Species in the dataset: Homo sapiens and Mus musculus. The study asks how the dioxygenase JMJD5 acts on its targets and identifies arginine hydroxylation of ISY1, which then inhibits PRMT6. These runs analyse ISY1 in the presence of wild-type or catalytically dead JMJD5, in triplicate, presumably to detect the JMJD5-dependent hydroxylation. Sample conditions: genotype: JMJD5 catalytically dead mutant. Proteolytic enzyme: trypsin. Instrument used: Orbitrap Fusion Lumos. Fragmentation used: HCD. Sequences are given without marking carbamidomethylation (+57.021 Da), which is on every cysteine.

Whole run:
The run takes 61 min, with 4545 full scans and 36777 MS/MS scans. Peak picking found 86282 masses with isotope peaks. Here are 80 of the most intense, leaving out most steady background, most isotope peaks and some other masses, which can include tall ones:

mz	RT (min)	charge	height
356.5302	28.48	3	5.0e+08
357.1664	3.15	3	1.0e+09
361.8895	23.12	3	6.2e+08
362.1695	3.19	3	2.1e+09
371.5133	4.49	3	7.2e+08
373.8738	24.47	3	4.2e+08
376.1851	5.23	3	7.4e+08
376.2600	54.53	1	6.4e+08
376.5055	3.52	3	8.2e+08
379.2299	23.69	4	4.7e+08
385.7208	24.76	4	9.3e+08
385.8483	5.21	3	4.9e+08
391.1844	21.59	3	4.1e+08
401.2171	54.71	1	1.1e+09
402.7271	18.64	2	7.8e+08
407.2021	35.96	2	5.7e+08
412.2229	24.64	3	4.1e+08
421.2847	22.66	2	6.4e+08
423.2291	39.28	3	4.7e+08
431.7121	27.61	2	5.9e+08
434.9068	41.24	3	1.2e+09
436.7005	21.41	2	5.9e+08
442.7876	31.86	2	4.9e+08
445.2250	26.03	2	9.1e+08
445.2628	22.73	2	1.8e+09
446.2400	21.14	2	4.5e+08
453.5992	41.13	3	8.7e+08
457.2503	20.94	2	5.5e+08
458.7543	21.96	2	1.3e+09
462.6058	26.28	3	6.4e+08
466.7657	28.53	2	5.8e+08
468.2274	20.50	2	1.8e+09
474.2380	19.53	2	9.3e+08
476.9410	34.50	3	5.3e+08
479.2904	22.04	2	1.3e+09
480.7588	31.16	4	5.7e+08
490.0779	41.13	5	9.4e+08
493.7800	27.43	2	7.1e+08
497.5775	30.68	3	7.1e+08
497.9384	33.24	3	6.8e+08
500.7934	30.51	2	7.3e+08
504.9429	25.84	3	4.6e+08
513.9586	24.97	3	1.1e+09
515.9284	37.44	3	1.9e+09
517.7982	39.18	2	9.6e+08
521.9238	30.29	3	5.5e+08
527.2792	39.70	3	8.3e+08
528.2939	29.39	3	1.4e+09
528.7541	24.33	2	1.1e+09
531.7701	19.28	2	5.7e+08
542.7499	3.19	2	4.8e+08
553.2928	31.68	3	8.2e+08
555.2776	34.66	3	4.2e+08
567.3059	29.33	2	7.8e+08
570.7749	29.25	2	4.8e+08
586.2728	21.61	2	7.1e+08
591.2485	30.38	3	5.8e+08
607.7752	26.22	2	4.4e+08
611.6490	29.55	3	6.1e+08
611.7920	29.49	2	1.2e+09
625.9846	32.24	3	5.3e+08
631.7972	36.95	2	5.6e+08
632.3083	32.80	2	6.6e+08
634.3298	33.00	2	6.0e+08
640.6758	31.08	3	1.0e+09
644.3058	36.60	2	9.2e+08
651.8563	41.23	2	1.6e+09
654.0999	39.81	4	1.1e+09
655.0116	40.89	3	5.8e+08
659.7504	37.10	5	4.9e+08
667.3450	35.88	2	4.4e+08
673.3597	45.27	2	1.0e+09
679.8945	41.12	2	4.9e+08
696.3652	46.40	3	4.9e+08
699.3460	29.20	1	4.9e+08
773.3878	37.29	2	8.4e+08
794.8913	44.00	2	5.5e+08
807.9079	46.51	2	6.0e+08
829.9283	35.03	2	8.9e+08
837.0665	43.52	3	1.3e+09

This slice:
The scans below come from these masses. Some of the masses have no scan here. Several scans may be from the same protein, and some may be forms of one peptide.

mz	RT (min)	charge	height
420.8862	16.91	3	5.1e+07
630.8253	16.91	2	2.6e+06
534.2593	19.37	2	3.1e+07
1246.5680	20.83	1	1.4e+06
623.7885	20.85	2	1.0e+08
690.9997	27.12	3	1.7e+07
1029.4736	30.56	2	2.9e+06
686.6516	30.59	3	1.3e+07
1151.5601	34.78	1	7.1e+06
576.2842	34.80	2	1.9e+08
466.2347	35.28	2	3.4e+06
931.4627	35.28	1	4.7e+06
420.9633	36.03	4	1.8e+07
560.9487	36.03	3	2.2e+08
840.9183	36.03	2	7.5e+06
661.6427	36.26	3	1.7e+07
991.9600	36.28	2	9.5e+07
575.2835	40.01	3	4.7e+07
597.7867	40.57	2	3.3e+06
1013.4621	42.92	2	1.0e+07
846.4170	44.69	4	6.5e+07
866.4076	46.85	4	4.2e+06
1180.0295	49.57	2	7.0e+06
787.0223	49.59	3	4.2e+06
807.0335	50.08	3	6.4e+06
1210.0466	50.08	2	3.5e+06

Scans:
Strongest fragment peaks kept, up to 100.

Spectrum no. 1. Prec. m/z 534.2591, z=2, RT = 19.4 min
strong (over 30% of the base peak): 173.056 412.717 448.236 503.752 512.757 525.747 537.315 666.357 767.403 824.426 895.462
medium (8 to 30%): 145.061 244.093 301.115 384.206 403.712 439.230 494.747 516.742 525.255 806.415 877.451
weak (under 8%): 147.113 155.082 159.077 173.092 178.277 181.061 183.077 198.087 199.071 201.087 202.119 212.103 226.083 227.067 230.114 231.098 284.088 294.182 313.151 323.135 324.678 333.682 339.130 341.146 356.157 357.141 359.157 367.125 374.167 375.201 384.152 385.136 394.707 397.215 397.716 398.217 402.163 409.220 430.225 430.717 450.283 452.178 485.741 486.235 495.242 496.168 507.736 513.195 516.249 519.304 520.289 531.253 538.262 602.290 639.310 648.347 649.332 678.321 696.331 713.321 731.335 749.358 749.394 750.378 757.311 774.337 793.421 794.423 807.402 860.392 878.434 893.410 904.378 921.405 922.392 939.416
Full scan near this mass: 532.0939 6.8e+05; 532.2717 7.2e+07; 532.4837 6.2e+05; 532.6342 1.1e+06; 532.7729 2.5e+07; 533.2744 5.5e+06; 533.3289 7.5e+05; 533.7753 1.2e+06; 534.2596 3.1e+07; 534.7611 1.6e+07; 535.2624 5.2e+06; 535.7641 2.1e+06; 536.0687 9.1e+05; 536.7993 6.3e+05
Putative peptide: [+43.0058]-EAGTESRFK 0.90
From: Trinucleotide repeat-containing gene 6B protein (TNRC6B, Q9UPQ9)
Peak labels:
  147.113 y1 +K
  294.182 y2 +F
  450.283 y3 +R
  537.315 y4 +S
  666.357 y5 +E
  333.682 y5^2
  767.403 y6 +T
  384.206 y6^2
  824.426 y7 +G
  412.717 y7^2
  895.462 y8 +A
  448.236 y8^2
  173.056 b1 +[+43.0058]-E
  244.093 b2 +A
  301.115 b3 +G
  402.163 b4 +T
  774.337 b7 +ESR
  921.405 b8 +F
  519.304 y4-18
  520.289 y4-17
  648.347 y5-18
  649.332 y5-17
  324.678 y5-18^2
  749.394 y6-18
  750.378 y6-17
  375.201 y6-18^2
  806.415 y7-18
  807.402 y7-17
  403.712 y7-18^2
  877.451 y8-18
  878.434 y8-17
  439.230 y8-18^2
  226.083 b2-18
  384.152 b4-18
  513.195 b5-18
  757.311 b7-17
  904.378 b8-17
  145.061 a1
  374.167 a4
  893.410 a8
  525.255 parent-18^2
  525.747 parent-17^2
  159.077 internal GT
  212.103 internal AGT-18
  230.114 internal AGT
  231.098 internal TE
  359.157 internal AGTE

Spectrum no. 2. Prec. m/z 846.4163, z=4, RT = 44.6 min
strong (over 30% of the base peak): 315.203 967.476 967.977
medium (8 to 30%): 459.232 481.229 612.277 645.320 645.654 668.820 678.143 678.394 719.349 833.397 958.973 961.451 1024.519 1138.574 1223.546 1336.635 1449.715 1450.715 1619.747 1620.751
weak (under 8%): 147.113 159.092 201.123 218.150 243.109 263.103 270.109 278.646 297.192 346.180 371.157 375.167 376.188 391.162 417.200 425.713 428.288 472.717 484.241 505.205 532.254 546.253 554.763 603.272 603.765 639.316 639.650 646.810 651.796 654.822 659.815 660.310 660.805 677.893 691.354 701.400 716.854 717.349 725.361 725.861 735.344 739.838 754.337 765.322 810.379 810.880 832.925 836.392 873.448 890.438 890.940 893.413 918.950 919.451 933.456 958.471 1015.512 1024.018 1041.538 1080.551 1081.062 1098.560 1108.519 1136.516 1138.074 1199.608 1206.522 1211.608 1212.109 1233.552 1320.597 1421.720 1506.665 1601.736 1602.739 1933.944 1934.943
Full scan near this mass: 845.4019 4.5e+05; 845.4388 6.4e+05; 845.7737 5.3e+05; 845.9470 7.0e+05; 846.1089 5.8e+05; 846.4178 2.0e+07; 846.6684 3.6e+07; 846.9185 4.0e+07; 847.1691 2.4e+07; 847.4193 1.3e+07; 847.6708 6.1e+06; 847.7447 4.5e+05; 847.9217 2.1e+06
Putative peptide: TRGGSPYNQFDIIPGDTLGGHTGPAGDSWLPAK 0.99
From: Trinucleotide repeat-containing gene 6B protein (TNRC6B, Q9UPQ9)
Peak labels:
  147.113 y1 +K
  218.150 y2 +A
  315.203 y3 +P
  428.288 y4 +L
  701.400 y6 +SW
  873.448 y8 +GD
  1041.538 y10 +PA
  1098.560 y11 +G
  1199.608 y12 +T
  1450.715 y15 +GGH
  725.861 y15^2
  484.241 y15^3
  832.925 y17^2 +TL
  890.438 y18^2 +D
  918.950 y19^2 +G
  1933.944 y20 +P
  967.476 y20^2
  645.320 y20^3
  1080.551 y22^2 +II
  1138.074 y23^2 +D
  1211.608 y24^2 +F
  459.232 b5
  278.646 b6^2 +P
  719.349 b7 +Y
  833.397 b8 +N
  417.200 b8^2
  961.451 b9 +Q
  481.229 b9^2
  1108.519 b10 +F
  554.763 b10^2
  1223.546 b11 +D
  612.277 b11^2
  1336.635 b12 +I
  668.820 b12^2
  1449.715 b13 +I
  725.361 b13^2
  201.123 y2-17
  297.192 y3-18
  1024.519 y10-17
  717.349 y15-17^2
  1015.512 y21-17^2
  472.717 b9-17^2
  546.253 b10-17^2
  1206.522 b11-17
  603.272 b11-18^2
  603.765 b11-17^2
  659.815 b12-18^2
  660.310 b12-17^2
  716.854 b13-17^2
  958.471 b18-17^2
  691.354 a7
  933.456 a9
  1421.720 a13
  243.109 internal NQ
  263.103 internal FD
  270.109 internal PGD
  371.157 internal PGDT
  375.167 internal PYN
  376.188 internal FDI
  391.162 internal QFD
  505.205 internal NQFD
  765.322 internal PYNQFD
  159.092 Imm-W
  645.654 y20^3 M+1
  890.940 y18^2 M+1
  919.451 y19^2 M+1
  958.973 b18-17^2 M+1
  967.977 y20^2 M+1
  1081.062 y22^2 M+1
  1138.574 y23^2 M+1
  1212.109 y24^2 M+1
  1934.943 y20 M+1

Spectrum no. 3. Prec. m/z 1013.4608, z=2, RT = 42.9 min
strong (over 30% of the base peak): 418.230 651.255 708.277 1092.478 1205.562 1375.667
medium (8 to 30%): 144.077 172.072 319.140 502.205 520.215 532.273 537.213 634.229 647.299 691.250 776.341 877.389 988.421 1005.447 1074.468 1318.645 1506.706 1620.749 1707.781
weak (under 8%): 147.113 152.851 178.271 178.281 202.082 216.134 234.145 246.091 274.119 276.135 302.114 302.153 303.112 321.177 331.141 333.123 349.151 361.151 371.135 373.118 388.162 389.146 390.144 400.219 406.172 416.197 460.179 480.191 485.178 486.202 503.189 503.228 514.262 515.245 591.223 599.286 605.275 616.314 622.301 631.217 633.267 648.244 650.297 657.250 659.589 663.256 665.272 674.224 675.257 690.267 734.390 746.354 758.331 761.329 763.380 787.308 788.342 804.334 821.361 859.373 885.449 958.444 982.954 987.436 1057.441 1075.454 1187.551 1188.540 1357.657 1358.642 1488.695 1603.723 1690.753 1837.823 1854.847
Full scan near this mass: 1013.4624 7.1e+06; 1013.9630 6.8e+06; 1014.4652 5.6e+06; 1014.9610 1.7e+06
Putative peptide: [+43.0058]-QFSNMGLLSQTEDNPSSK 0.90
From: Trinucleotide repeat-containing gene 6B protein (TNRC6B, Q9UPQ9)
Peak labels:
  147.113 y1 +K
  234.145 y2 +S
  321.177 y3 +S
  418.230 y4 +P
  532.273 y5 +N
  647.299 y6 +D
  776.341 y7 +E
  877.389 y8 +T
  1005.447 y9 +Q
  503.228 y9^2
  1092.478 y10 +S
  1205.562 y11 +L
  1318.645 y12 +L
  1375.667 y13 +G
  1506.706 y14 +M
  1620.749 y15 +N
  1707.781 y16 +S
  1854.847 y17 +F
  172.072 b1 +[+43.0058]-Q
  319.140 b2 +F
  406.172 b3 +S
  520.215 b4 +N
  651.255 b5 +M
  708.277 b6 +G
  821.361 b7 +L
  216.134 y2-18
  400.219 y4-18
  514.262 y5-18
  515.245 y5-17
  758.331 y7-18
  859.373 y8-18
  987.436 y9-18
  988.421 y9-17
  1074.468 y10-18
  1075.454 y10-17
  1187.551 y11-18
  1188.540 y11-17
  1357.657 y13-18
  1358.642 y13-17
  1488.695 y14-18
  1603.723 y15-17
  1690.753 y16-17
  1837.823 y17-17
  302.114 b2-17
  388.162 b3-18
  389.146 b3-17
  502.205 b4-18
  503.189 b4-17
  634.229 b5-17
  690.267 b6-18
  691.250 b6-17
  804.334 b7-17
  144.077 a1
  202.082 internal SN
  246.091 internal NM
  302.153 internal MGL
  303.112 internal NMG
  331.141 internal FSN-18
  333.123 internal SNM
  349.151 internal FSN
  390.144 internal SNMG
  416.197 internal NMGL
  480.191 internal FSNM

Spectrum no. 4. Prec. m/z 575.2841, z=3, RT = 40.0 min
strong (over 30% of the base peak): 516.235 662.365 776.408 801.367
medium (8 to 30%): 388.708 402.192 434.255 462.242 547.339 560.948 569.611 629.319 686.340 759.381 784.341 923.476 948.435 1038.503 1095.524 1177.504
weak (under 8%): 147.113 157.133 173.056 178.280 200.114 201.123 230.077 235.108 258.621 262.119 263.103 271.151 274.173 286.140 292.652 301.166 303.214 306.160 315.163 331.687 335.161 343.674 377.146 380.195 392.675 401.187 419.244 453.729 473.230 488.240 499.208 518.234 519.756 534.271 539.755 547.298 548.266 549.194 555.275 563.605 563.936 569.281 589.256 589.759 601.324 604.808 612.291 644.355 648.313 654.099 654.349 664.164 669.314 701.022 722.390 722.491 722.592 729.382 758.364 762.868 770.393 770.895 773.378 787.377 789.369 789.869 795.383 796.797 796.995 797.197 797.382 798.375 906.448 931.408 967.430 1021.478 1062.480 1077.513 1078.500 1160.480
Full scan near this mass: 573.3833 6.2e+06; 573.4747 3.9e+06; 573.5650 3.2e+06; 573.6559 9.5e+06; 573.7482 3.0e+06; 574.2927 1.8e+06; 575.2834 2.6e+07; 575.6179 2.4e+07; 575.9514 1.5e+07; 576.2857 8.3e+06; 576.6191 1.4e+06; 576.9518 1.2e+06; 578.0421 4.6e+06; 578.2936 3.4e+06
Putative peptide: [+43.0058]-RAMNLGDFNDIMRK 0.80; another sequence or form 0.20
From: Trinucleotide repeat-containing gene 6B protein (TNRC6B, Q9UPQ9), if the peptide is right
Peak labels:
  147.113 y1 +K
  303.214 y2 +R
  434.255 y3 +M
  547.339 y4 +I
  274.173 y4^2
  662.365 y5 +D
  331.687 y5^2
  776.408 y6 +N
  388.708 y6^2
  923.476 y7 +F
  462.242 y7^2
  1038.503 y8 +D
  519.756 y8^2
  1095.524 y9 +G
  548.266 y9^2
  604.808 y10^2 +L
  762.868 y13^2 +AMN
  200.114 b1 +[+43.0058]-R
  271.151 b2 +A
  402.192 b3 +M
  516.235 b4 +N
  258.621 b4^2
  629.319 b5 +L
  315.163 b5^2
  686.340 b6 +G
  343.674 b6^2
  801.367 b7 +D
  401.187 b7^2
  948.435 b8 +F
  1062.480 b9 +N
  1177.504 b10 +D
  589.256 b10^2
  789.369 b13^2 +IMR
  644.355 y5-18
  759.381 y6-17
  380.195 y6-17^2
  906.448 y7-17
  453.729 y7-17^2
  1021.478 y8-17
  1077.513 y9-18
  1078.500 y9-17
  539.755 y9-17^2
  499.208 b4-17
  612.291 b5-17
  306.160 b5-18^2
  669.314 b6-17
  335.161 b6-17^2
  784.341 b7-17
  392.675 b7-17^2
  931.408 b8-17
  1160.480 b10-17
  488.240 a4
  601.324 a5
  569.281 parent-18^3
  569.611 parent-17^3
  173.056 internal GD
  230.077 internal ND
  235.108 internal DF-28
  262.119 internal FN
  263.103 internal DF
  286.140 internal LGD
  377.146 internal DFN
  589.759 b10^2 M+1
  789.869 b13^2 M+1

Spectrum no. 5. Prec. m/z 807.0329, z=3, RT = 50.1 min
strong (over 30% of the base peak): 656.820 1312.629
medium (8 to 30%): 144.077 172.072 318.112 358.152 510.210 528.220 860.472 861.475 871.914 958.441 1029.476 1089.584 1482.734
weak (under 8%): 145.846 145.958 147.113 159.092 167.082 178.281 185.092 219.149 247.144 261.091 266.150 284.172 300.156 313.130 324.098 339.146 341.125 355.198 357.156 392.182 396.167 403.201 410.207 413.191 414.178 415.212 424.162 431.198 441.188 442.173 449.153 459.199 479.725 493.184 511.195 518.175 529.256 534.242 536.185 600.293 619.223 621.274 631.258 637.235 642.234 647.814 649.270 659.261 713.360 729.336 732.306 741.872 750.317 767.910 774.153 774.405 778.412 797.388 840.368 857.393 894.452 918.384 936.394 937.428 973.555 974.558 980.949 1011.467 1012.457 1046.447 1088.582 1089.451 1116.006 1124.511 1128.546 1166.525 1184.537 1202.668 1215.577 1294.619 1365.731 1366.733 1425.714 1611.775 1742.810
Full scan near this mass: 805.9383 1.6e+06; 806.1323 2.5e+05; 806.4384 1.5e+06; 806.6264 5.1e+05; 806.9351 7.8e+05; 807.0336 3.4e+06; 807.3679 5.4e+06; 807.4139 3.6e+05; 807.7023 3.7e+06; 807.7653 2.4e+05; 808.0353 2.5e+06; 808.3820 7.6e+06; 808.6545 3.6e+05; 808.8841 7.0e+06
Putative peptide: [+43.0058]-QWTSMMEGLPSVATQEANMHK 0.90
From: Trinucleotide repeat-containing gene 6B protein (TNRC6B, Q9UPQ9)
Peak labels:
  147.113 y1 +K
  284.172 y2 +H
  415.212 y3 +M
  529.256 y4 +N
  600.293 y5 +A
  729.336 y6 +E
  857.393 y7 +Q
  958.441 y8 +T
  479.725 y8^2
  1029.476 y9 +A
  1128.546 y10 +V
  1215.577 y11 +S
  1312.629 y12 +P
  656.820 y12^2
  1425.714 y13 +L
  713.360 y13^2
  1482.734 y14 +G
  741.872 y14^2
  1611.775 y15 +E
  1742.810 y16 +M
  871.914 y16^2
  937.428 y17^2 +M
  980.949 y18^2 +S
  1124.511 y20^2 +WT
  172.072 b1 +[+43.0058]-Q
  358.152 b2 +W
  459.199 b3 +T
  840.368 y7-17
  1011.467 y9-18
  1012.457 y9-17
  1294.619 y12-18
  647.814 y12-18^2
  797.388 y15-18^2
  1116.006 y20-17^2
  341.125 b2-17
  441.188 b3-18
  442.173 b3-17
  528.220 b4-18
  659.261 b5-18
  1089.451 b9-18
  144.077 a1
  167.082 internal PS-18
  185.092 internal PS
  261.091 internal ME
  300.156 internal EGL
  318.112 internal MEG
  355.198 internal GLPS
  431.198 internal MEGL
  449.153 internal MMEG
  159.092 Imm-W

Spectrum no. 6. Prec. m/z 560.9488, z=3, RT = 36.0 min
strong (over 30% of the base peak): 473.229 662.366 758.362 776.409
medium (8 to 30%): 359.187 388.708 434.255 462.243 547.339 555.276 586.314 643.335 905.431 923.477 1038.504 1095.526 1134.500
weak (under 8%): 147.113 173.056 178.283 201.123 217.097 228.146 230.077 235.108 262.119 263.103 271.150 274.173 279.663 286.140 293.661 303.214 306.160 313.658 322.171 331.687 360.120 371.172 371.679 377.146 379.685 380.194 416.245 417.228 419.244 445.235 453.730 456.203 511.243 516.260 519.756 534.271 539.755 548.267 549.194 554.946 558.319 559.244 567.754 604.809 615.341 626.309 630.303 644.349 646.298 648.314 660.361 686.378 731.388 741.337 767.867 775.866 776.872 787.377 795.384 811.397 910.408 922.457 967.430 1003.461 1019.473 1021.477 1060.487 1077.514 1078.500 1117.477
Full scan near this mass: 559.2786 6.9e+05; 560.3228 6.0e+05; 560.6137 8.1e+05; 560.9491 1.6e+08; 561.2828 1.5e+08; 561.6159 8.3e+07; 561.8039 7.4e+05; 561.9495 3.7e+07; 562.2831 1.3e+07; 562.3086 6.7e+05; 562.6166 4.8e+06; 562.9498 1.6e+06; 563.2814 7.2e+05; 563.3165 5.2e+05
Putative peptide: RAMNLGDFNDIMRK 0.99
From: Trinucleotide repeat-containing gene 6B protein (TNRC6B, Q9UPQ9)
Peak labels:
  147.113 y1 +K
  303.214 y2 +R
  434.255 y3 +M
  547.339 y4 +I
  274.173 y4^2
  662.366 y5 +D
  331.687 y5^2
  776.409 y6 +N
  388.708 y6^2
  923.477 y7 +F
  462.243 y7^2
  1038.504 y8 +D
  519.756 y8^2
  1095.526 y9 +G
  548.267 y9^2
  604.809 y10^2 +L
  228.146 b2 +RA
  359.187 b3 +M
  473.229 b4 +N
  586.314 b5 +L
  293.661 b5^2
  643.335 b6 +G
  322.171 b6^2
  758.362 b7 +D
  379.685 b7^2
  905.431 b8 +F
  1019.473 b9 +N
  1134.500 b10 +D
  567.754 b10^2
  767.867 b13^2 +IMR
  416.245 y3-18
  417.228 y3-17
  644.349 y5-18
  380.194 y6-17^2
  453.730 y7-17^2
  1021.477 y8-17
  511.243 y8-17^2
  1077.514 y9-18
  1078.500 y9-17
  539.755 y9-17^2
  456.203 b4-17
  626.309 b6-17
  313.658 b6-17^2
  741.337 b7-17
  371.172 b7-17^2
  1117.477 b10-17
  559.244 b10-17^2
  445.235 a4
  558.319 a5
  615.341 a6
  554.946 parent-18^3
  555.276 parent-17^3
  173.056 internal GD
  230.077 internal ND
  235.108 internal DF-28
  262.119 internal FN
  263.103 internal DF
  286.140 internal LGD
  377.146 internal DFN
  516.260 internal DIMR

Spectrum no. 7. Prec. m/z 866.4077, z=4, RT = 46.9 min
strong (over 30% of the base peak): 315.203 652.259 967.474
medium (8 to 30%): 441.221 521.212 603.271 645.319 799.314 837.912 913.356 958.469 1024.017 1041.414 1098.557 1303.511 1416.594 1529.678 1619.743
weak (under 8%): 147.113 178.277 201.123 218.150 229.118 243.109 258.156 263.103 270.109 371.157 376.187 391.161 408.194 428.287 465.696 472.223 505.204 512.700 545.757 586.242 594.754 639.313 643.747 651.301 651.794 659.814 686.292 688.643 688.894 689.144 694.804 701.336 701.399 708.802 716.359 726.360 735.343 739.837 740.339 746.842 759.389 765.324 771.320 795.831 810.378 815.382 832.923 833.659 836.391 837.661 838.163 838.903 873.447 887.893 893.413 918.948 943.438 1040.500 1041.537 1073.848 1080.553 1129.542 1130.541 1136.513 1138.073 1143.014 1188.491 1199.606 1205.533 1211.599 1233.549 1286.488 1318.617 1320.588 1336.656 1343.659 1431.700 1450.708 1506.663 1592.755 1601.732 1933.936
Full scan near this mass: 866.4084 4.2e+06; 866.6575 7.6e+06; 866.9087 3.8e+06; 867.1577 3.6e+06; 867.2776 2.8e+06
Compared with scan 2, the neutral mass is about 79.97 Da heavier. The peaks in common include that scan's y17^2, y19^2, y20, y20^2, y20^3, y22^2, y23^2 and y24^2. Shifted by that mass, divided by the ion's charge: scan 2's b7 to 799.314, b8 to 913.356, b9 to 1041.414, b9^2 to 521.212, b10 to 1188.491.
Putative peptide: TRGGS[+79.9663]PYNQFDIIPGDTLGGHTGPAGDSWLPAK 0.95
From: Trinucleotide repeat-containing gene 6B protein (TNRC6B, Q9UPQ9)
Peak labels:
  147.113 y1 +K
  218.150 y2 +A
  315.203 y3 +P
  428.287 y4 +L
  701.399 y6 +SW
  873.447 y8 +GD
  1041.537 y10 +PA
  1098.557 y11 +G
  1199.606 y12 +T
  1336.656 y13 +H
  1450.708 y15 +GG
  832.923 y17^2 +TL
  918.948 y19^2 +GD
  1933.936 y20 +P
  967.474 y20^2
  645.319 y20^3
  1024.017 y21^2 +I
  1080.553 y22^2 +I
  1138.073 y23^2 +D
  1211.599 y24^2 +F
  258.156 b2 +TR
  799.314 b7
  913.356 b8 +N
  1041.414 b9 +Q
  521.212 b9^2
  1188.491 b10 +F
  1303.511 b11 +D
  652.259 b11^2
  1416.594 b12 +I
  708.802 b12^2
  1529.678 b13 +I
  201.123 y2-17
  958.469 y20-18^2
  441.221 b5-98
  701.336 b7-98
  815.382 b8-98
  408.194 b8-98^2
  943.438 b9-98
  472.223 b9-98^2
  512.700 b9-17^2
  545.757 b10-98^2
  1205.533 b11-98
  1286.488 b11-17
  603.271 b11-98^2
  643.747 b11-17^2
  1318.617 b12-98
  659.814 b12-98^2
  1431.700 b13-98
  716.359 b13-98^2
  771.320 a7
  229.118 internal DI
  243.109 internal NQ
  263.103 internal FD
  270.109 internal PGD
  371.157 internal PGDT
  376.187 internal FDI
  391.161 internal QFD
  505.204 internal NQFD
  765.324 internal PYNQFD

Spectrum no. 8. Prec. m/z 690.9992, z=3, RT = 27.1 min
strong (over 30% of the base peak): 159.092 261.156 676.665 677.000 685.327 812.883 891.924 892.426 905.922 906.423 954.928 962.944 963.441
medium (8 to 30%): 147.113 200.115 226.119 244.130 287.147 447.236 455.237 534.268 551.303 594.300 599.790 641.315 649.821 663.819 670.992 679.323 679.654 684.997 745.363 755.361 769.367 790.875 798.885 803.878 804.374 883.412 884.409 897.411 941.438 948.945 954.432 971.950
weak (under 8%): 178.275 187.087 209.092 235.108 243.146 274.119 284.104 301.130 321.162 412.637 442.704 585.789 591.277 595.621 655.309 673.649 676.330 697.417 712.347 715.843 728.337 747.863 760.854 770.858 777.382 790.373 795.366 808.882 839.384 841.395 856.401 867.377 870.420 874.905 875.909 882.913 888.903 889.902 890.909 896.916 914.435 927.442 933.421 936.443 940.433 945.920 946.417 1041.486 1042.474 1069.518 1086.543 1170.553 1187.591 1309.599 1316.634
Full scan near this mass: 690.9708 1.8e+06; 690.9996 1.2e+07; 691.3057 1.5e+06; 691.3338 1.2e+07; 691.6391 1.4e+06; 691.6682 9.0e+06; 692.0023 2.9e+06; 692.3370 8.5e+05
Putative peptide: [+43.0058]-RSPAWNETGRQPNSWNK 0.65; another sequence or form 0.35
From: Trinucleotide repeat-containing gene 6B protein (TNRC6B, Q9UPQ9), if the peptide is right
Peak labels:
  147.113 y1 +K
  261.156 y2 +N
  447.236 y3 +W
  534.268 y4 +S
  745.363 y6 +PN
  1086.543 y9 +GRQ
  1187.591 y10 +T
  594.300 y10^2
  1316.634 y11 +E
  715.843 y12^2 +N
  808.882 y13^2 +W
  595.621 y15^3 +PA
  936.443 y16^2 +S
  200.115 b1 +[+43.0058]-R
  287.147 b2 +S
  455.237 b4 +PA
  641.315 b5 +W
  321.162 b5^2
  755.361 b6 +N
  884.409 b7 +E
  442.704 b7^2
  1042.474 b9 +TG
  599.790 b10^2 +R
  663.819 b11^2 +Q
  712.347 b12^2 +P
  769.367 b13^2 +N
  812.883 b14^2 +S
  905.922 b15^2 +W
  962.944 b16^2 +N
  243.146 y2-18
  244.130 y2-17
  728.337 y6-17
  856.401 y7-17
  1069.518 y9-17
  585.789 y10-17^2
  649.821 y11-18^2
  927.442 y16-18^2
  867.377 b7-17
  591.277 b10-17^2
  1309.599 b11-17
  655.309 b11-17^2
  760.854 b13-17^2
  803.878 b14-18^2
  804.374 b14-17^2
  896.916 b15-18^2
  897.411 b15-17^2
  954.432 b16-17^2
  684.997 parent-18^3
  685.327 parent-17^3
  226.119 internal QP
  274.119 internal SW
  301.130 internal WN
  159.092 Imm-W
  906.423 b15^2 M+1
  954.928 b16-17^2 M+1
  963.441 b16^2 M+1

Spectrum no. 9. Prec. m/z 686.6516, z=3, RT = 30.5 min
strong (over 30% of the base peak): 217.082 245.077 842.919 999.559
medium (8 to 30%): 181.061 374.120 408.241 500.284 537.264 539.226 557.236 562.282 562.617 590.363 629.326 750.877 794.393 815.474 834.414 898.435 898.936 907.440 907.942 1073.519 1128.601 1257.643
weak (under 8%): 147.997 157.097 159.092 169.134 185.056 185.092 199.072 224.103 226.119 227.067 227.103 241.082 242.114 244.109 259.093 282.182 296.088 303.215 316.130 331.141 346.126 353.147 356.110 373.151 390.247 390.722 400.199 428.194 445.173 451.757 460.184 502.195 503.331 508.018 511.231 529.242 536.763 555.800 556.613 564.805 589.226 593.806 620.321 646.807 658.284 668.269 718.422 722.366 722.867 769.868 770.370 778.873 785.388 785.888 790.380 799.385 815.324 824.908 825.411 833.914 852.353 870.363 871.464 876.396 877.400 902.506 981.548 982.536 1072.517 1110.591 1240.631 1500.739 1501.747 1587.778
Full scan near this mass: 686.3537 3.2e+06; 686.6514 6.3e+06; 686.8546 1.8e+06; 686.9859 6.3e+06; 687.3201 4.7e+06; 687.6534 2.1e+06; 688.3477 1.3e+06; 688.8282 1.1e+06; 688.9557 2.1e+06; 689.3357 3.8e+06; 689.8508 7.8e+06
Putative peptide: DEEPSGWEEPSPQSISRK 0.99
From: Trinucleotide repeat-containing gene 6B protein (TNRC6B, Q9UPQ9)
Peak labels:
  303.215 y2 +RK
  390.247 y3 +S
  503.331 y4 +I
  590.363 y5 +S
  718.422 y6 +Q
  815.474 y7 +P
  408.241 y7^2
  902.506 y8 +S
  451.757 y8^2
  999.559 y9 +P
  500.284 y9^2
  1128.601 y10 +E
  564.805 y10^2
  1257.643 y11 +E
  629.326 y11^2
  722.366 y12^2 +W
  1500.739 y13 +G
  750.877 y13^2
  1587.778 y14 +S
  794.393 y14^2
  842.919 y15^2 +P
  562.282 y15^3
  907.440 y16^2 +E
  245.077 b2 +DE
  374.120 b3 +E
  981.548 y9-18
  982.536 y9-17
  1110.591 y10-18
  555.800 y10-18^2
  620.321 y11-18^2
  785.388 y14-18^2
  833.914 y15-18^2
  834.414 y15-17^2
  898.435 y16-18^2
  227.067 b2-18
  356.110 b3-18
  217.082 a2
  346.126 a3
  157.097 internal PS-28
  185.092 internal PS
  224.103 internal PSG-18
  226.119 internal PQ
  227.103 internal EP
  241.082 internal EE-18
  242.114 internal PSG
  244.109 internal GW
  259.093 internal EE
  316.130 internal WE
  331.141 internal SGW
  373.151 internal GWE
  428.194 internal PSGW
  445.173 internal WEE
  460.184 internal SGWE
  502.195 internal GWEE
  557.236 internal PSGWE
  159.092 Imm-W
  562.617 y15^3 M+1
  722.867 y12^2 M+1
  785.888 y14-18^2 M+1
  898.936 y16-18^2 M+1
  907.942 y16^2 M+1
  1501.747 y13 M+1

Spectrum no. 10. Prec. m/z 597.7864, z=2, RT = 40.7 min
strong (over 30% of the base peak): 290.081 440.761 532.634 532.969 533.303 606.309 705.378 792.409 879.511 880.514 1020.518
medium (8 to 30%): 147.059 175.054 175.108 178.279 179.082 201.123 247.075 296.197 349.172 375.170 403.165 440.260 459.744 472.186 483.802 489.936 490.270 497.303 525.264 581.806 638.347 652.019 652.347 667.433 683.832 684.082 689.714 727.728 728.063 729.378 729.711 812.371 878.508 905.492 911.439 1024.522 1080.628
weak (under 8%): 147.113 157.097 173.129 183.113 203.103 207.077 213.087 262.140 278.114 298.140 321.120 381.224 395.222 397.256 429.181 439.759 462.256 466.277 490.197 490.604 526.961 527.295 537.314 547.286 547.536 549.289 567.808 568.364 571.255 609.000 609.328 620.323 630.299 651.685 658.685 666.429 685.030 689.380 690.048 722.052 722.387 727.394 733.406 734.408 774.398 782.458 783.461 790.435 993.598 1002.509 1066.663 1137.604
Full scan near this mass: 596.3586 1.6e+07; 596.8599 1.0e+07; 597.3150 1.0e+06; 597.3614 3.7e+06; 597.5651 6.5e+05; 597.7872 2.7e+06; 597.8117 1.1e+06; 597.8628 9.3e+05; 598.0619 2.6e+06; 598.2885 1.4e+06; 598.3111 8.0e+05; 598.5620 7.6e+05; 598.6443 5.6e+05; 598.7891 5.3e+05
Putative peptide: [+43.0058]-MDLSVGSLSDK 0.90
From: Trinucleotide repeat-containing gene 6B protein (TNRC6B, Q9UPQ9)
Peak labels:
  147.113 y1 +K
  262.140 y2 +D
  349.172 y3 +S
  462.256 y4 +L
  549.289 y5 +S
  606.309 y6 +G
  705.378 y7 +V
  792.409 y8 +S
  905.492 y9 +L
  1020.518 y10 +D
  175.054 b1 +[+43.0058]-M
  290.081 b2 +D
  403.165 b3 +L
  490.197 b4 +S
  774.398 y8-18
  1002.509 y10-18
  472.186 b4-18
  571.255 b5-18
  147.059 a1
  375.170 a3

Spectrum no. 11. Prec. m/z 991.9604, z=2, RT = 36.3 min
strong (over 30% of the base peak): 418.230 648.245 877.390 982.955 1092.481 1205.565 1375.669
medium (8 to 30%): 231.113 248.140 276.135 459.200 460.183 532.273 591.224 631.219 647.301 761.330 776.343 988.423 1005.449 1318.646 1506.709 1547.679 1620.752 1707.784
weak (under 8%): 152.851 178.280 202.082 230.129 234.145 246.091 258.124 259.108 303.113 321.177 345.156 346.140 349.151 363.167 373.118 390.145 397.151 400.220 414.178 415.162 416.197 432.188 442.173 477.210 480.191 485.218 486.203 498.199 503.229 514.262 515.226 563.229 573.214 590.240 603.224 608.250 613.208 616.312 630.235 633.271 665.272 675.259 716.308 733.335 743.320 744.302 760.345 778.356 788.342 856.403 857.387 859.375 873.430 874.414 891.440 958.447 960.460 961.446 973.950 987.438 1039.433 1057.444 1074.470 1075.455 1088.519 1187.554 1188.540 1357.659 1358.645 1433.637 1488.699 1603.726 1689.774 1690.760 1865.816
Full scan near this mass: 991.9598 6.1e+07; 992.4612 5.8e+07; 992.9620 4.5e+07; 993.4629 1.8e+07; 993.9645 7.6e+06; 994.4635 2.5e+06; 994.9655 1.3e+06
Relative to scan 3, the neutral mass is about 43.00 Da lighter. Shared peaks include that scan's y9^2, y10, y11, y12, y13, y14, y15 and y16. Shifted by that mass: scan 3's b2 to 276.135, b3 to 363.167, b4 to 477.210, b5 to 608.250, b6 to 665.272.
Putative peptide: QFSNMGLLSQTEDNPSSK 0.99
From: Trinucleotide repeat-containing gene 6B protein (TNRC6B, Q9UPQ9)
Peak labels:
  234.145 y2 +SK
  321.177 y3 +S
  418.230 y4 +P
  532.273 y5 +N
  647.301 y6 +D
  776.343 y7 +E
  877.390 y8 +T
  1005.449 y9 +Q
  503.229 y9^2
  1092.481 y10 +S
  1205.565 y11 +L
  1318.646 y12 +L
  1375.669 y13 +G
  1506.709 y14 +M
  1620.752 y15 +N
  1707.784 y16 +S
  276.135 b2 +QF
  363.167 b3 +S
  477.210 b4 +N
  608.250 b5 +M
  665.272 b6 +G
  778.356 b7 +L
  891.440 b8 +L
  400.220 y4-18
  514.262 y5-18
  859.375 y8-18
  987.438 y9-18
  988.423 y9-17
  1074.470 y10-18
  1075.455 y10-17
  1187.554 y11-18
  1188.540 y11-17
  1357.659 y13-18
  1358.645 y13-17
  1488.699 y14-18
  1603.726 y15-17
  1689.774 y16-18
  1690.760 y16-17
  258.124 b2-18
  259.108 b2-17
  345.156 b3-18
  346.140 b3-17
  459.200 b4-18
  460.183 b4-17
  590.240 b5-18
  591.224 b5-17
  648.245 b6-17
  760.345 b7-18
  761.330 b7-17
  873.430 b8-18
  874.414 b8-17
  960.460 b9-18
  961.446 b9-17
  1088.519 b10-18
  1433.637 b13-18
  1547.679 b14-18
  248.140 a2
  982.955 parent-18^2
  202.082 internal SN
  246.091 internal NM
  303.113 internal NMG
  349.151 internal FSN
  390.145 internal SNMG
  416.197 internal NMGL
  480.191 internal FSNM

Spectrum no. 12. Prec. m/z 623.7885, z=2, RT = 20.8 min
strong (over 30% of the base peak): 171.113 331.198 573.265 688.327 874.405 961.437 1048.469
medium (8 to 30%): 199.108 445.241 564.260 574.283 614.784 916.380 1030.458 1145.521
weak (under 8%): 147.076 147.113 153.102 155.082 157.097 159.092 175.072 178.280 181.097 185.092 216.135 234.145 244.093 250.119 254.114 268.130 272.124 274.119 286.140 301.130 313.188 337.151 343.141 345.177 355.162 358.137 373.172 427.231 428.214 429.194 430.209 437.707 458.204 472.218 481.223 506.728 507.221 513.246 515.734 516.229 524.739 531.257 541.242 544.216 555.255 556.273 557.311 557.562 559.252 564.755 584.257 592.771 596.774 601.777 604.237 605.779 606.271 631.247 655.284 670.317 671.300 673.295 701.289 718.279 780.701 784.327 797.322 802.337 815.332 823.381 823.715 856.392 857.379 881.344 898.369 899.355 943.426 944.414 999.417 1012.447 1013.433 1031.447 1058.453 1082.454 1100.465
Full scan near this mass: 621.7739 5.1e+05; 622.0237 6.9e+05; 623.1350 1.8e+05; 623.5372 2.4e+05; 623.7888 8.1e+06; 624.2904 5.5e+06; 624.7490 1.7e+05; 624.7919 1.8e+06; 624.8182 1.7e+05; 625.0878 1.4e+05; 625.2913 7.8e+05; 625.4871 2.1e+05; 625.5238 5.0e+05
Putative peptide: TPSSWNENPSK 0.99
From: Trinucleotide repeat-containing gene 6B protein (TNRC6B, Q9UPQ9)
Peak labels:
  147.113 y1 +K
  234.145 y2 +S
  331.198 y3 +P
  445.241 y4 +N
  574.283 y5 +E
  688.327 y6 +N
  874.405 y7 +W
  437.707 y7^2
  961.437 y8 +S
  481.223 y8^2
  1048.469 y9 +S
  524.739 y9^2
  1145.521 y10 +P
  573.265 y10^2
  199.108 b2 +TP
  286.140 b3 +S
  373.172 b4 +S
  559.252 b5 +W
  673.295 b6 +N
  802.337 b7 +E
  916.380 b8 +N
  1013.433 b9 +P
  1100.465 b10 +S
  216.135 y2-18
  313.188 y3-18
  427.231 y4-18
  428.214 y4-17
  556.273 y5-18
  670.317 y6-18
  671.300 y6-17
  856.392 y7-18
  857.379 y7-17
  429.194 y7-17^2
  943.426 y8-18
  944.414 y8-17
  472.218 y8-18^2
  1030.458 y9-18
  1031.447 y9-17
  515.734 y9-18^2
  516.229 y9-17^2
  564.260 y10-18^2
  564.755 y10-17^2
  181.097 b2-18
  268.130 b3-18
  355.162 b4-18
  541.242 b5-18
  655.284 b6-18
  784.327 b7-18
  898.369 b8-18
  899.355 b8-17
  1082.454 b10-18
  171.113 a2
  345.177 a4
  531.257 a5
  614.784 parent-18^2
  147.076 internal SS-28
  157.097 internal PS-28
  175.072 internal SS
  185.092 internal PS
  244.093 internal NE
  254.114 internal PSS-18
  272.124 internal PSS
  274.119 internal SW
  301.130 internal WN
  358.137 internal NEN
  458.204 internal PSSW
  544.216 internal WNEN
  701.289 internal PSSWNE
  159.092 Imm-W

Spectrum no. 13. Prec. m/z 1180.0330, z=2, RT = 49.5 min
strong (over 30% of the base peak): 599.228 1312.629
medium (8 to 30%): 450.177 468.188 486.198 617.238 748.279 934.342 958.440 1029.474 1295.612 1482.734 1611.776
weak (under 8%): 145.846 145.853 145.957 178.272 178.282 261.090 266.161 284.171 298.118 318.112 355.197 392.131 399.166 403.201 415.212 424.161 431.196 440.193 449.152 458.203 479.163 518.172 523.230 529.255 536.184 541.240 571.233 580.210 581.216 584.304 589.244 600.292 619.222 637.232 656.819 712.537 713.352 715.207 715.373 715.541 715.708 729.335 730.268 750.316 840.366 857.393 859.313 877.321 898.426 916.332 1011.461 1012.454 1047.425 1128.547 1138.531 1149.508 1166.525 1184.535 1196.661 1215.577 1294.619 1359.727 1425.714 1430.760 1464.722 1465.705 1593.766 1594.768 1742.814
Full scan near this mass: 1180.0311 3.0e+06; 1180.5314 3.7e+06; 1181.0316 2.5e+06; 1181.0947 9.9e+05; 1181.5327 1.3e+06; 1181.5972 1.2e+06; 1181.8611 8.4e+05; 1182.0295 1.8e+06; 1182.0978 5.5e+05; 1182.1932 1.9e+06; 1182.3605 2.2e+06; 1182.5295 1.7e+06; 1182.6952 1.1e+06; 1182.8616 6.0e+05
Relative to scan 5, the neutral mass is about 60.03 Da lighter. Shared peaks include scan 5's y10, y11, y12, y12^2, y13, y14, y15 and y16. Moved by the same mass: that scan's b2 to 298.118, b3 to 399.166.
Putative peptide: [-17.0265]-QWTSMMEGLPSVATQEANMHK 0.99
From: Trinucleotide repeat-containing gene 6B protein (TNRC6B, Q9UPQ9)
Peak labels:
  284.171 y2 +HK
  415.212 y3 +M
  529.255 y4 +N
  600.292 y5 +A
  729.335 y6 +E
  857.393 y7 +Q
  958.440 y8 +T
  1029.474 y9 +A
  1128.547 y10 +V
  1215.577 y11 +S
  1312.629 y12 +P
  656.819 y12^2
  1425.714 y13 +L
  1482.734 y14 +G
  1611.776 y15 +E
  1742.814 y16 +M
  298.118 b2 +[-17.0265]-QW
  399.166 b3 +T
  486.198 b4 +S
  617.238 b5 +M
  748.279 b6 +M
  877.321 b7 +E
  934.342 b8 +G
  1047.425 b9 +L
  266.161 y2-18
  840.366 y7-17
  1011.461 y9-18
  1012.454 y9-17
  1294.619 y12-18
  1295.612 y12-17
  1464.722 y14-18
  1465.705 y14-17
  1593.766 y15-18
  468.188 b4-18
  599.228 b5-18
  730.268 b6-18
  859.313 b7-18
  916.332 b8-18
  458.203 a4
  589.244 a5
  261.090 internal ME
  318.112 internal MEG
  355.197 internal GLPS
  392.131 internal MME
  431.196 internal MEGL
  449.152 internal MMEG
  479.163 internal SMME
  584.304 internal PSVATQ
  1594.768 y15-18 M+1

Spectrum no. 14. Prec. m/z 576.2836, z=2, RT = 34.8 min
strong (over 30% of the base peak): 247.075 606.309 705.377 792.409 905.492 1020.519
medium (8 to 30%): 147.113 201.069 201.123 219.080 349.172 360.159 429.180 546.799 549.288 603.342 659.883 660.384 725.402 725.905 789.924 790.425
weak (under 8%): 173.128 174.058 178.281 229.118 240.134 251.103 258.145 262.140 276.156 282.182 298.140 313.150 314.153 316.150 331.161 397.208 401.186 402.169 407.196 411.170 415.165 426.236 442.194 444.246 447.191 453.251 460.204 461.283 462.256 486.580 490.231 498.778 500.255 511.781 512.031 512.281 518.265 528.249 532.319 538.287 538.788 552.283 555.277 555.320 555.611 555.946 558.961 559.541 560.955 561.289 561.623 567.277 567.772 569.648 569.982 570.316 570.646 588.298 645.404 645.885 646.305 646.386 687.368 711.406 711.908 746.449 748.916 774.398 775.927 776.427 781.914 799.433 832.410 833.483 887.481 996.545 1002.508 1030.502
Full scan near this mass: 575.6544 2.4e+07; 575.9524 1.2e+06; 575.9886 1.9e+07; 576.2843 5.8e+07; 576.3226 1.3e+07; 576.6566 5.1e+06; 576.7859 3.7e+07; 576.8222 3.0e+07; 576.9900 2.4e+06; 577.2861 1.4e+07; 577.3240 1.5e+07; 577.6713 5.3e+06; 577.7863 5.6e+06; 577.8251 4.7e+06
Against scan 10, the neutral mass is about 43.01 Da lighter. Shared peaks include that scan's y3, y4, y5, y6, y7, y8, y9 and y10. Moved by the same mass: scan 10's b2 to 247.075, b3 to 360.159, b4 to 447.191.
Putative peptide: MDLSVGSLSDK 0.99
From: Trinucleotide repeat-containing gene 6B protein (TNRC6B, Q9UPQ9)
Peak labels:
  147.113 y1 +K
  262.140 y2 +D
  349.172 y3 +S
  462.256 y4 +L
  549.288 y5 +S
  606.309 y6 +G
  705.377 y7 +V
  792.409 y8 +S
  905.492 y9 +L
  453.251 y9^2
  1020.519 y10 +D
  247.075 b2 +MD
  360.159 b3 +L
  447.191 b4 +S
  331.161 y3-18
  444.246 y4-18
  588.298 y6-18
  687.368 y7-18
  774.398 y8-18
  887.481 y9-18
  1002.508 y10-18
  429.180 b4-18
  528.249 b5-18
  219.080 a2
  567.277 parent-18^2
  567.772 parent-17^2
  173.128 internal LS-28
  201.123 internal LS
  229.118 internal DL
  240.134 internal GSL-18
  258.145 internal GSL
  298.140 internal DLS-18
  316.150 internal DLS

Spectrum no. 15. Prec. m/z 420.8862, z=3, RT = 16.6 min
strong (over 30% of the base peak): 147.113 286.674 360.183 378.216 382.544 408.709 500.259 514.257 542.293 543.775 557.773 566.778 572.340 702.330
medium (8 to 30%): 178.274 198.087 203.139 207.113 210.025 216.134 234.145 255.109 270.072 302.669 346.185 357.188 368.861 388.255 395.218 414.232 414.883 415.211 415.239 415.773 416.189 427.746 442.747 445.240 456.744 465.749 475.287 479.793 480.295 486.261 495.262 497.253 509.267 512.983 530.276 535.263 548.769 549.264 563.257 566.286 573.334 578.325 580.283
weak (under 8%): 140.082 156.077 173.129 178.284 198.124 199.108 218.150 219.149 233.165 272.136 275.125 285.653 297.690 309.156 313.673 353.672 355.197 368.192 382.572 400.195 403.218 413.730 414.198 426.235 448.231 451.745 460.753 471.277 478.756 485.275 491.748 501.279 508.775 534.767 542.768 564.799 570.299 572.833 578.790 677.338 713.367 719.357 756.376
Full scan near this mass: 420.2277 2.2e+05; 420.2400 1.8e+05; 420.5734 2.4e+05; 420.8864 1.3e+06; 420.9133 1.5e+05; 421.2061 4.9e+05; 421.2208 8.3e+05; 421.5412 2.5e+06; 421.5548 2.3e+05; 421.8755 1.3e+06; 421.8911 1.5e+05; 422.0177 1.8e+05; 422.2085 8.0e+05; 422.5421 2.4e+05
Putative peptide: DRSGFRPPNSK 0.99
From: Trinucleotide repeat-containing gene 6B protein (TNRC6B, Q9UPQ9)
Peak labels:
  147.113 y1 +K
  234.145 y2 +S
  445.240 y4 +PN
  542.293 y5 +P
  451.745 y8^2 +GFR
  495.262 y9^2 +S
  382.544 y10^3 +R
  272.136 b2 +DR
  416.189 b4 +SG
  563.257 b5 +F
  719.357 b6 +R
  360.183 b6^2
  408.709 b7^2 +P
  514.257 b9^2 +PN
  557.773 b10^2 +S
  216.134 y2-18
  414.232 y7-18^2
  486.261 y9-18^2
  564.799 y10-17^2
  255.109 b2-17
  702.330 b6-17
  400.195 b7-17^2
  448.231 b8-18^2
  548.769 b10-18^2
  549.264 b10-17^2
  535.263 a5
  414.883 parent-18^3
  415.211 parent-17^3
  309.156 internal PPN

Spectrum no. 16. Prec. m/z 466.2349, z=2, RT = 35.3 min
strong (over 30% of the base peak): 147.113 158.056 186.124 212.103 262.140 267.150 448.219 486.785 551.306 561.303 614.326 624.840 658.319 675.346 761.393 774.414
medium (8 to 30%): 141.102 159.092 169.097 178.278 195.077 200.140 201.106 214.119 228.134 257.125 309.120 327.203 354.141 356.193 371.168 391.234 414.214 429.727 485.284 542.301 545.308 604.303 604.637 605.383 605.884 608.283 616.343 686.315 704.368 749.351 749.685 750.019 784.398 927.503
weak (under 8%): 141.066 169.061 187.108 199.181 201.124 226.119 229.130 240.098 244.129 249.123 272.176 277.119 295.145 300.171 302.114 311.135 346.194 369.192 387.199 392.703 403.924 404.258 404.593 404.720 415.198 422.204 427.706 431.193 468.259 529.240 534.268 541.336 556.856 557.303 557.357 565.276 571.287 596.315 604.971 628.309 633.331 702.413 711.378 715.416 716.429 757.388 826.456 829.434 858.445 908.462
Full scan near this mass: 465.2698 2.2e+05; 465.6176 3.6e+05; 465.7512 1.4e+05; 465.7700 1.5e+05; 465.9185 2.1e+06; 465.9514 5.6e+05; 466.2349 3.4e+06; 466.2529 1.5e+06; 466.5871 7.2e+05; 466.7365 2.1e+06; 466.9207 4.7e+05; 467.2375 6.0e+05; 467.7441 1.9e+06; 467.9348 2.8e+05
Putative peptide: [+43.0058]-NVNLWDK 0.90
From: Trinucleotide repeat-containing gene 6B protein (TNRC6B, Q9UPQ9)
Peak labels:
  147.113 y1 +K
  262.140 y2 +D
  448.219 y3 +W
  561.303 y4 +L
  675.346 y5 +N
  774.414 y6 +V
  158.056 b1 +[+43.0058]-N
  257.125 b2 +V
  371.168 b3 +N
  244.129 y2-18
  431.193 y3-17
  658.319 y5-17
  757.388 y6-17
  240.098 b2-17
  354.141 b3-17
  229.130 a2
  327.203 internal VNL
  414.214 internal NLW
  415.198 internal LWD
  529.240 internal NLWD
  159.092 Imm-W

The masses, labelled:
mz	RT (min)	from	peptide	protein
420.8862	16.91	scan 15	DRSGFRPPNSK	TNRC6B
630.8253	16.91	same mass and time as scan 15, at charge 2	DRSGFRPPNSK	TNRC6B
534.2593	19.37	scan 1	[+43.0058]-EAGTESRFK	TNRC6B
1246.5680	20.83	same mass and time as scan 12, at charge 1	TPSSWNENPSK	TNRC6B
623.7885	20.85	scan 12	TPSSWNENPSK	TNRC6B
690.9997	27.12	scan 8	[+43.0058]-RSPAWNETGRQPNSWNK (uncertain)	TNRC6B, if the peptide is right
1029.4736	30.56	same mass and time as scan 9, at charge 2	DEEPSGWEEPSPQSISRK	TNRC6B
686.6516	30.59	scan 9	DEEPSGWEEPSPQSISRK	TNRC6B
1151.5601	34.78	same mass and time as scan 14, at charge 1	MDLSVGSLSDK	TNRC6B
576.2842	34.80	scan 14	MDLSVGSLSDK	TNRC6B
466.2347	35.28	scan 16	[+43.0058]-NVNLWDK	TNRC6B
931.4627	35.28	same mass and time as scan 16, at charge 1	[+43.0058]-NVNLWDK	TNRC6B
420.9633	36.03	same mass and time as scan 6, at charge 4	RAMNLGDFNDIMRK	TNRC6B
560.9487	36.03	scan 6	RAMNLGDFNDIMRK	TNRC6B
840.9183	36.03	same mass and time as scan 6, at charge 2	RAMNLGDFNDIMRK	TNRC6B
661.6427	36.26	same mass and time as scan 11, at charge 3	QFSNMGLLSQTEDNPSSK	TNRC6B
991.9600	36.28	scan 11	QFSNMGLLSQTEDNPSSK	TNRC6B
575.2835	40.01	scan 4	[+43.0058]-RAMNLGDFNDIMRK (uncertain)	TNRC6B, if the peptide is right
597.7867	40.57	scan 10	[+43.0058]-MDLSVGSLSDK	TNRC6B
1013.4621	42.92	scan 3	[+43.0058]-QFSNMGLLSQTEDNPSSK	TNRC6B
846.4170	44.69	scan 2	TRGGSPYNQFDIIPGDTLGGHTGPAGDSWLPAK	TNRC6B
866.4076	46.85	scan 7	TRGGS[+79.9663]PYNQFDIIPGDTLGGHTGPAGDSWLPAK	TNRC6B
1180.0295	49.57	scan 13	[-17.0265]-QWTSMMEGLPSVATQEANMHK	TNRC6B
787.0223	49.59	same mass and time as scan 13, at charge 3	[-17.0265]-QWTSMMEGLPSVATQEANMHK	TNRC6B
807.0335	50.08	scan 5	[+43.0058]-QWTSMMEGLPSVATQEANMHK	TNRC6B
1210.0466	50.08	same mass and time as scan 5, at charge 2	[+43.0058]-QWTSMMEGLPSVATQEANMHK	TNRC6B

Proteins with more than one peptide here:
- Scans 1, 2, 3, 5, 6, 7, 9, 10, 11, 12, 13, 14, 15 and 16: 10 peptides of Trinucleotide repeat-containing gene 6B protein (TNRC6B, Q9UPQ9). These scans cover residues 718-728, 869-886, 906-912, 1065-1093, 1100-1124, 1389-1418 and 1428-1460 of its 1833 residues. Scans 4 and 8 may belong here too.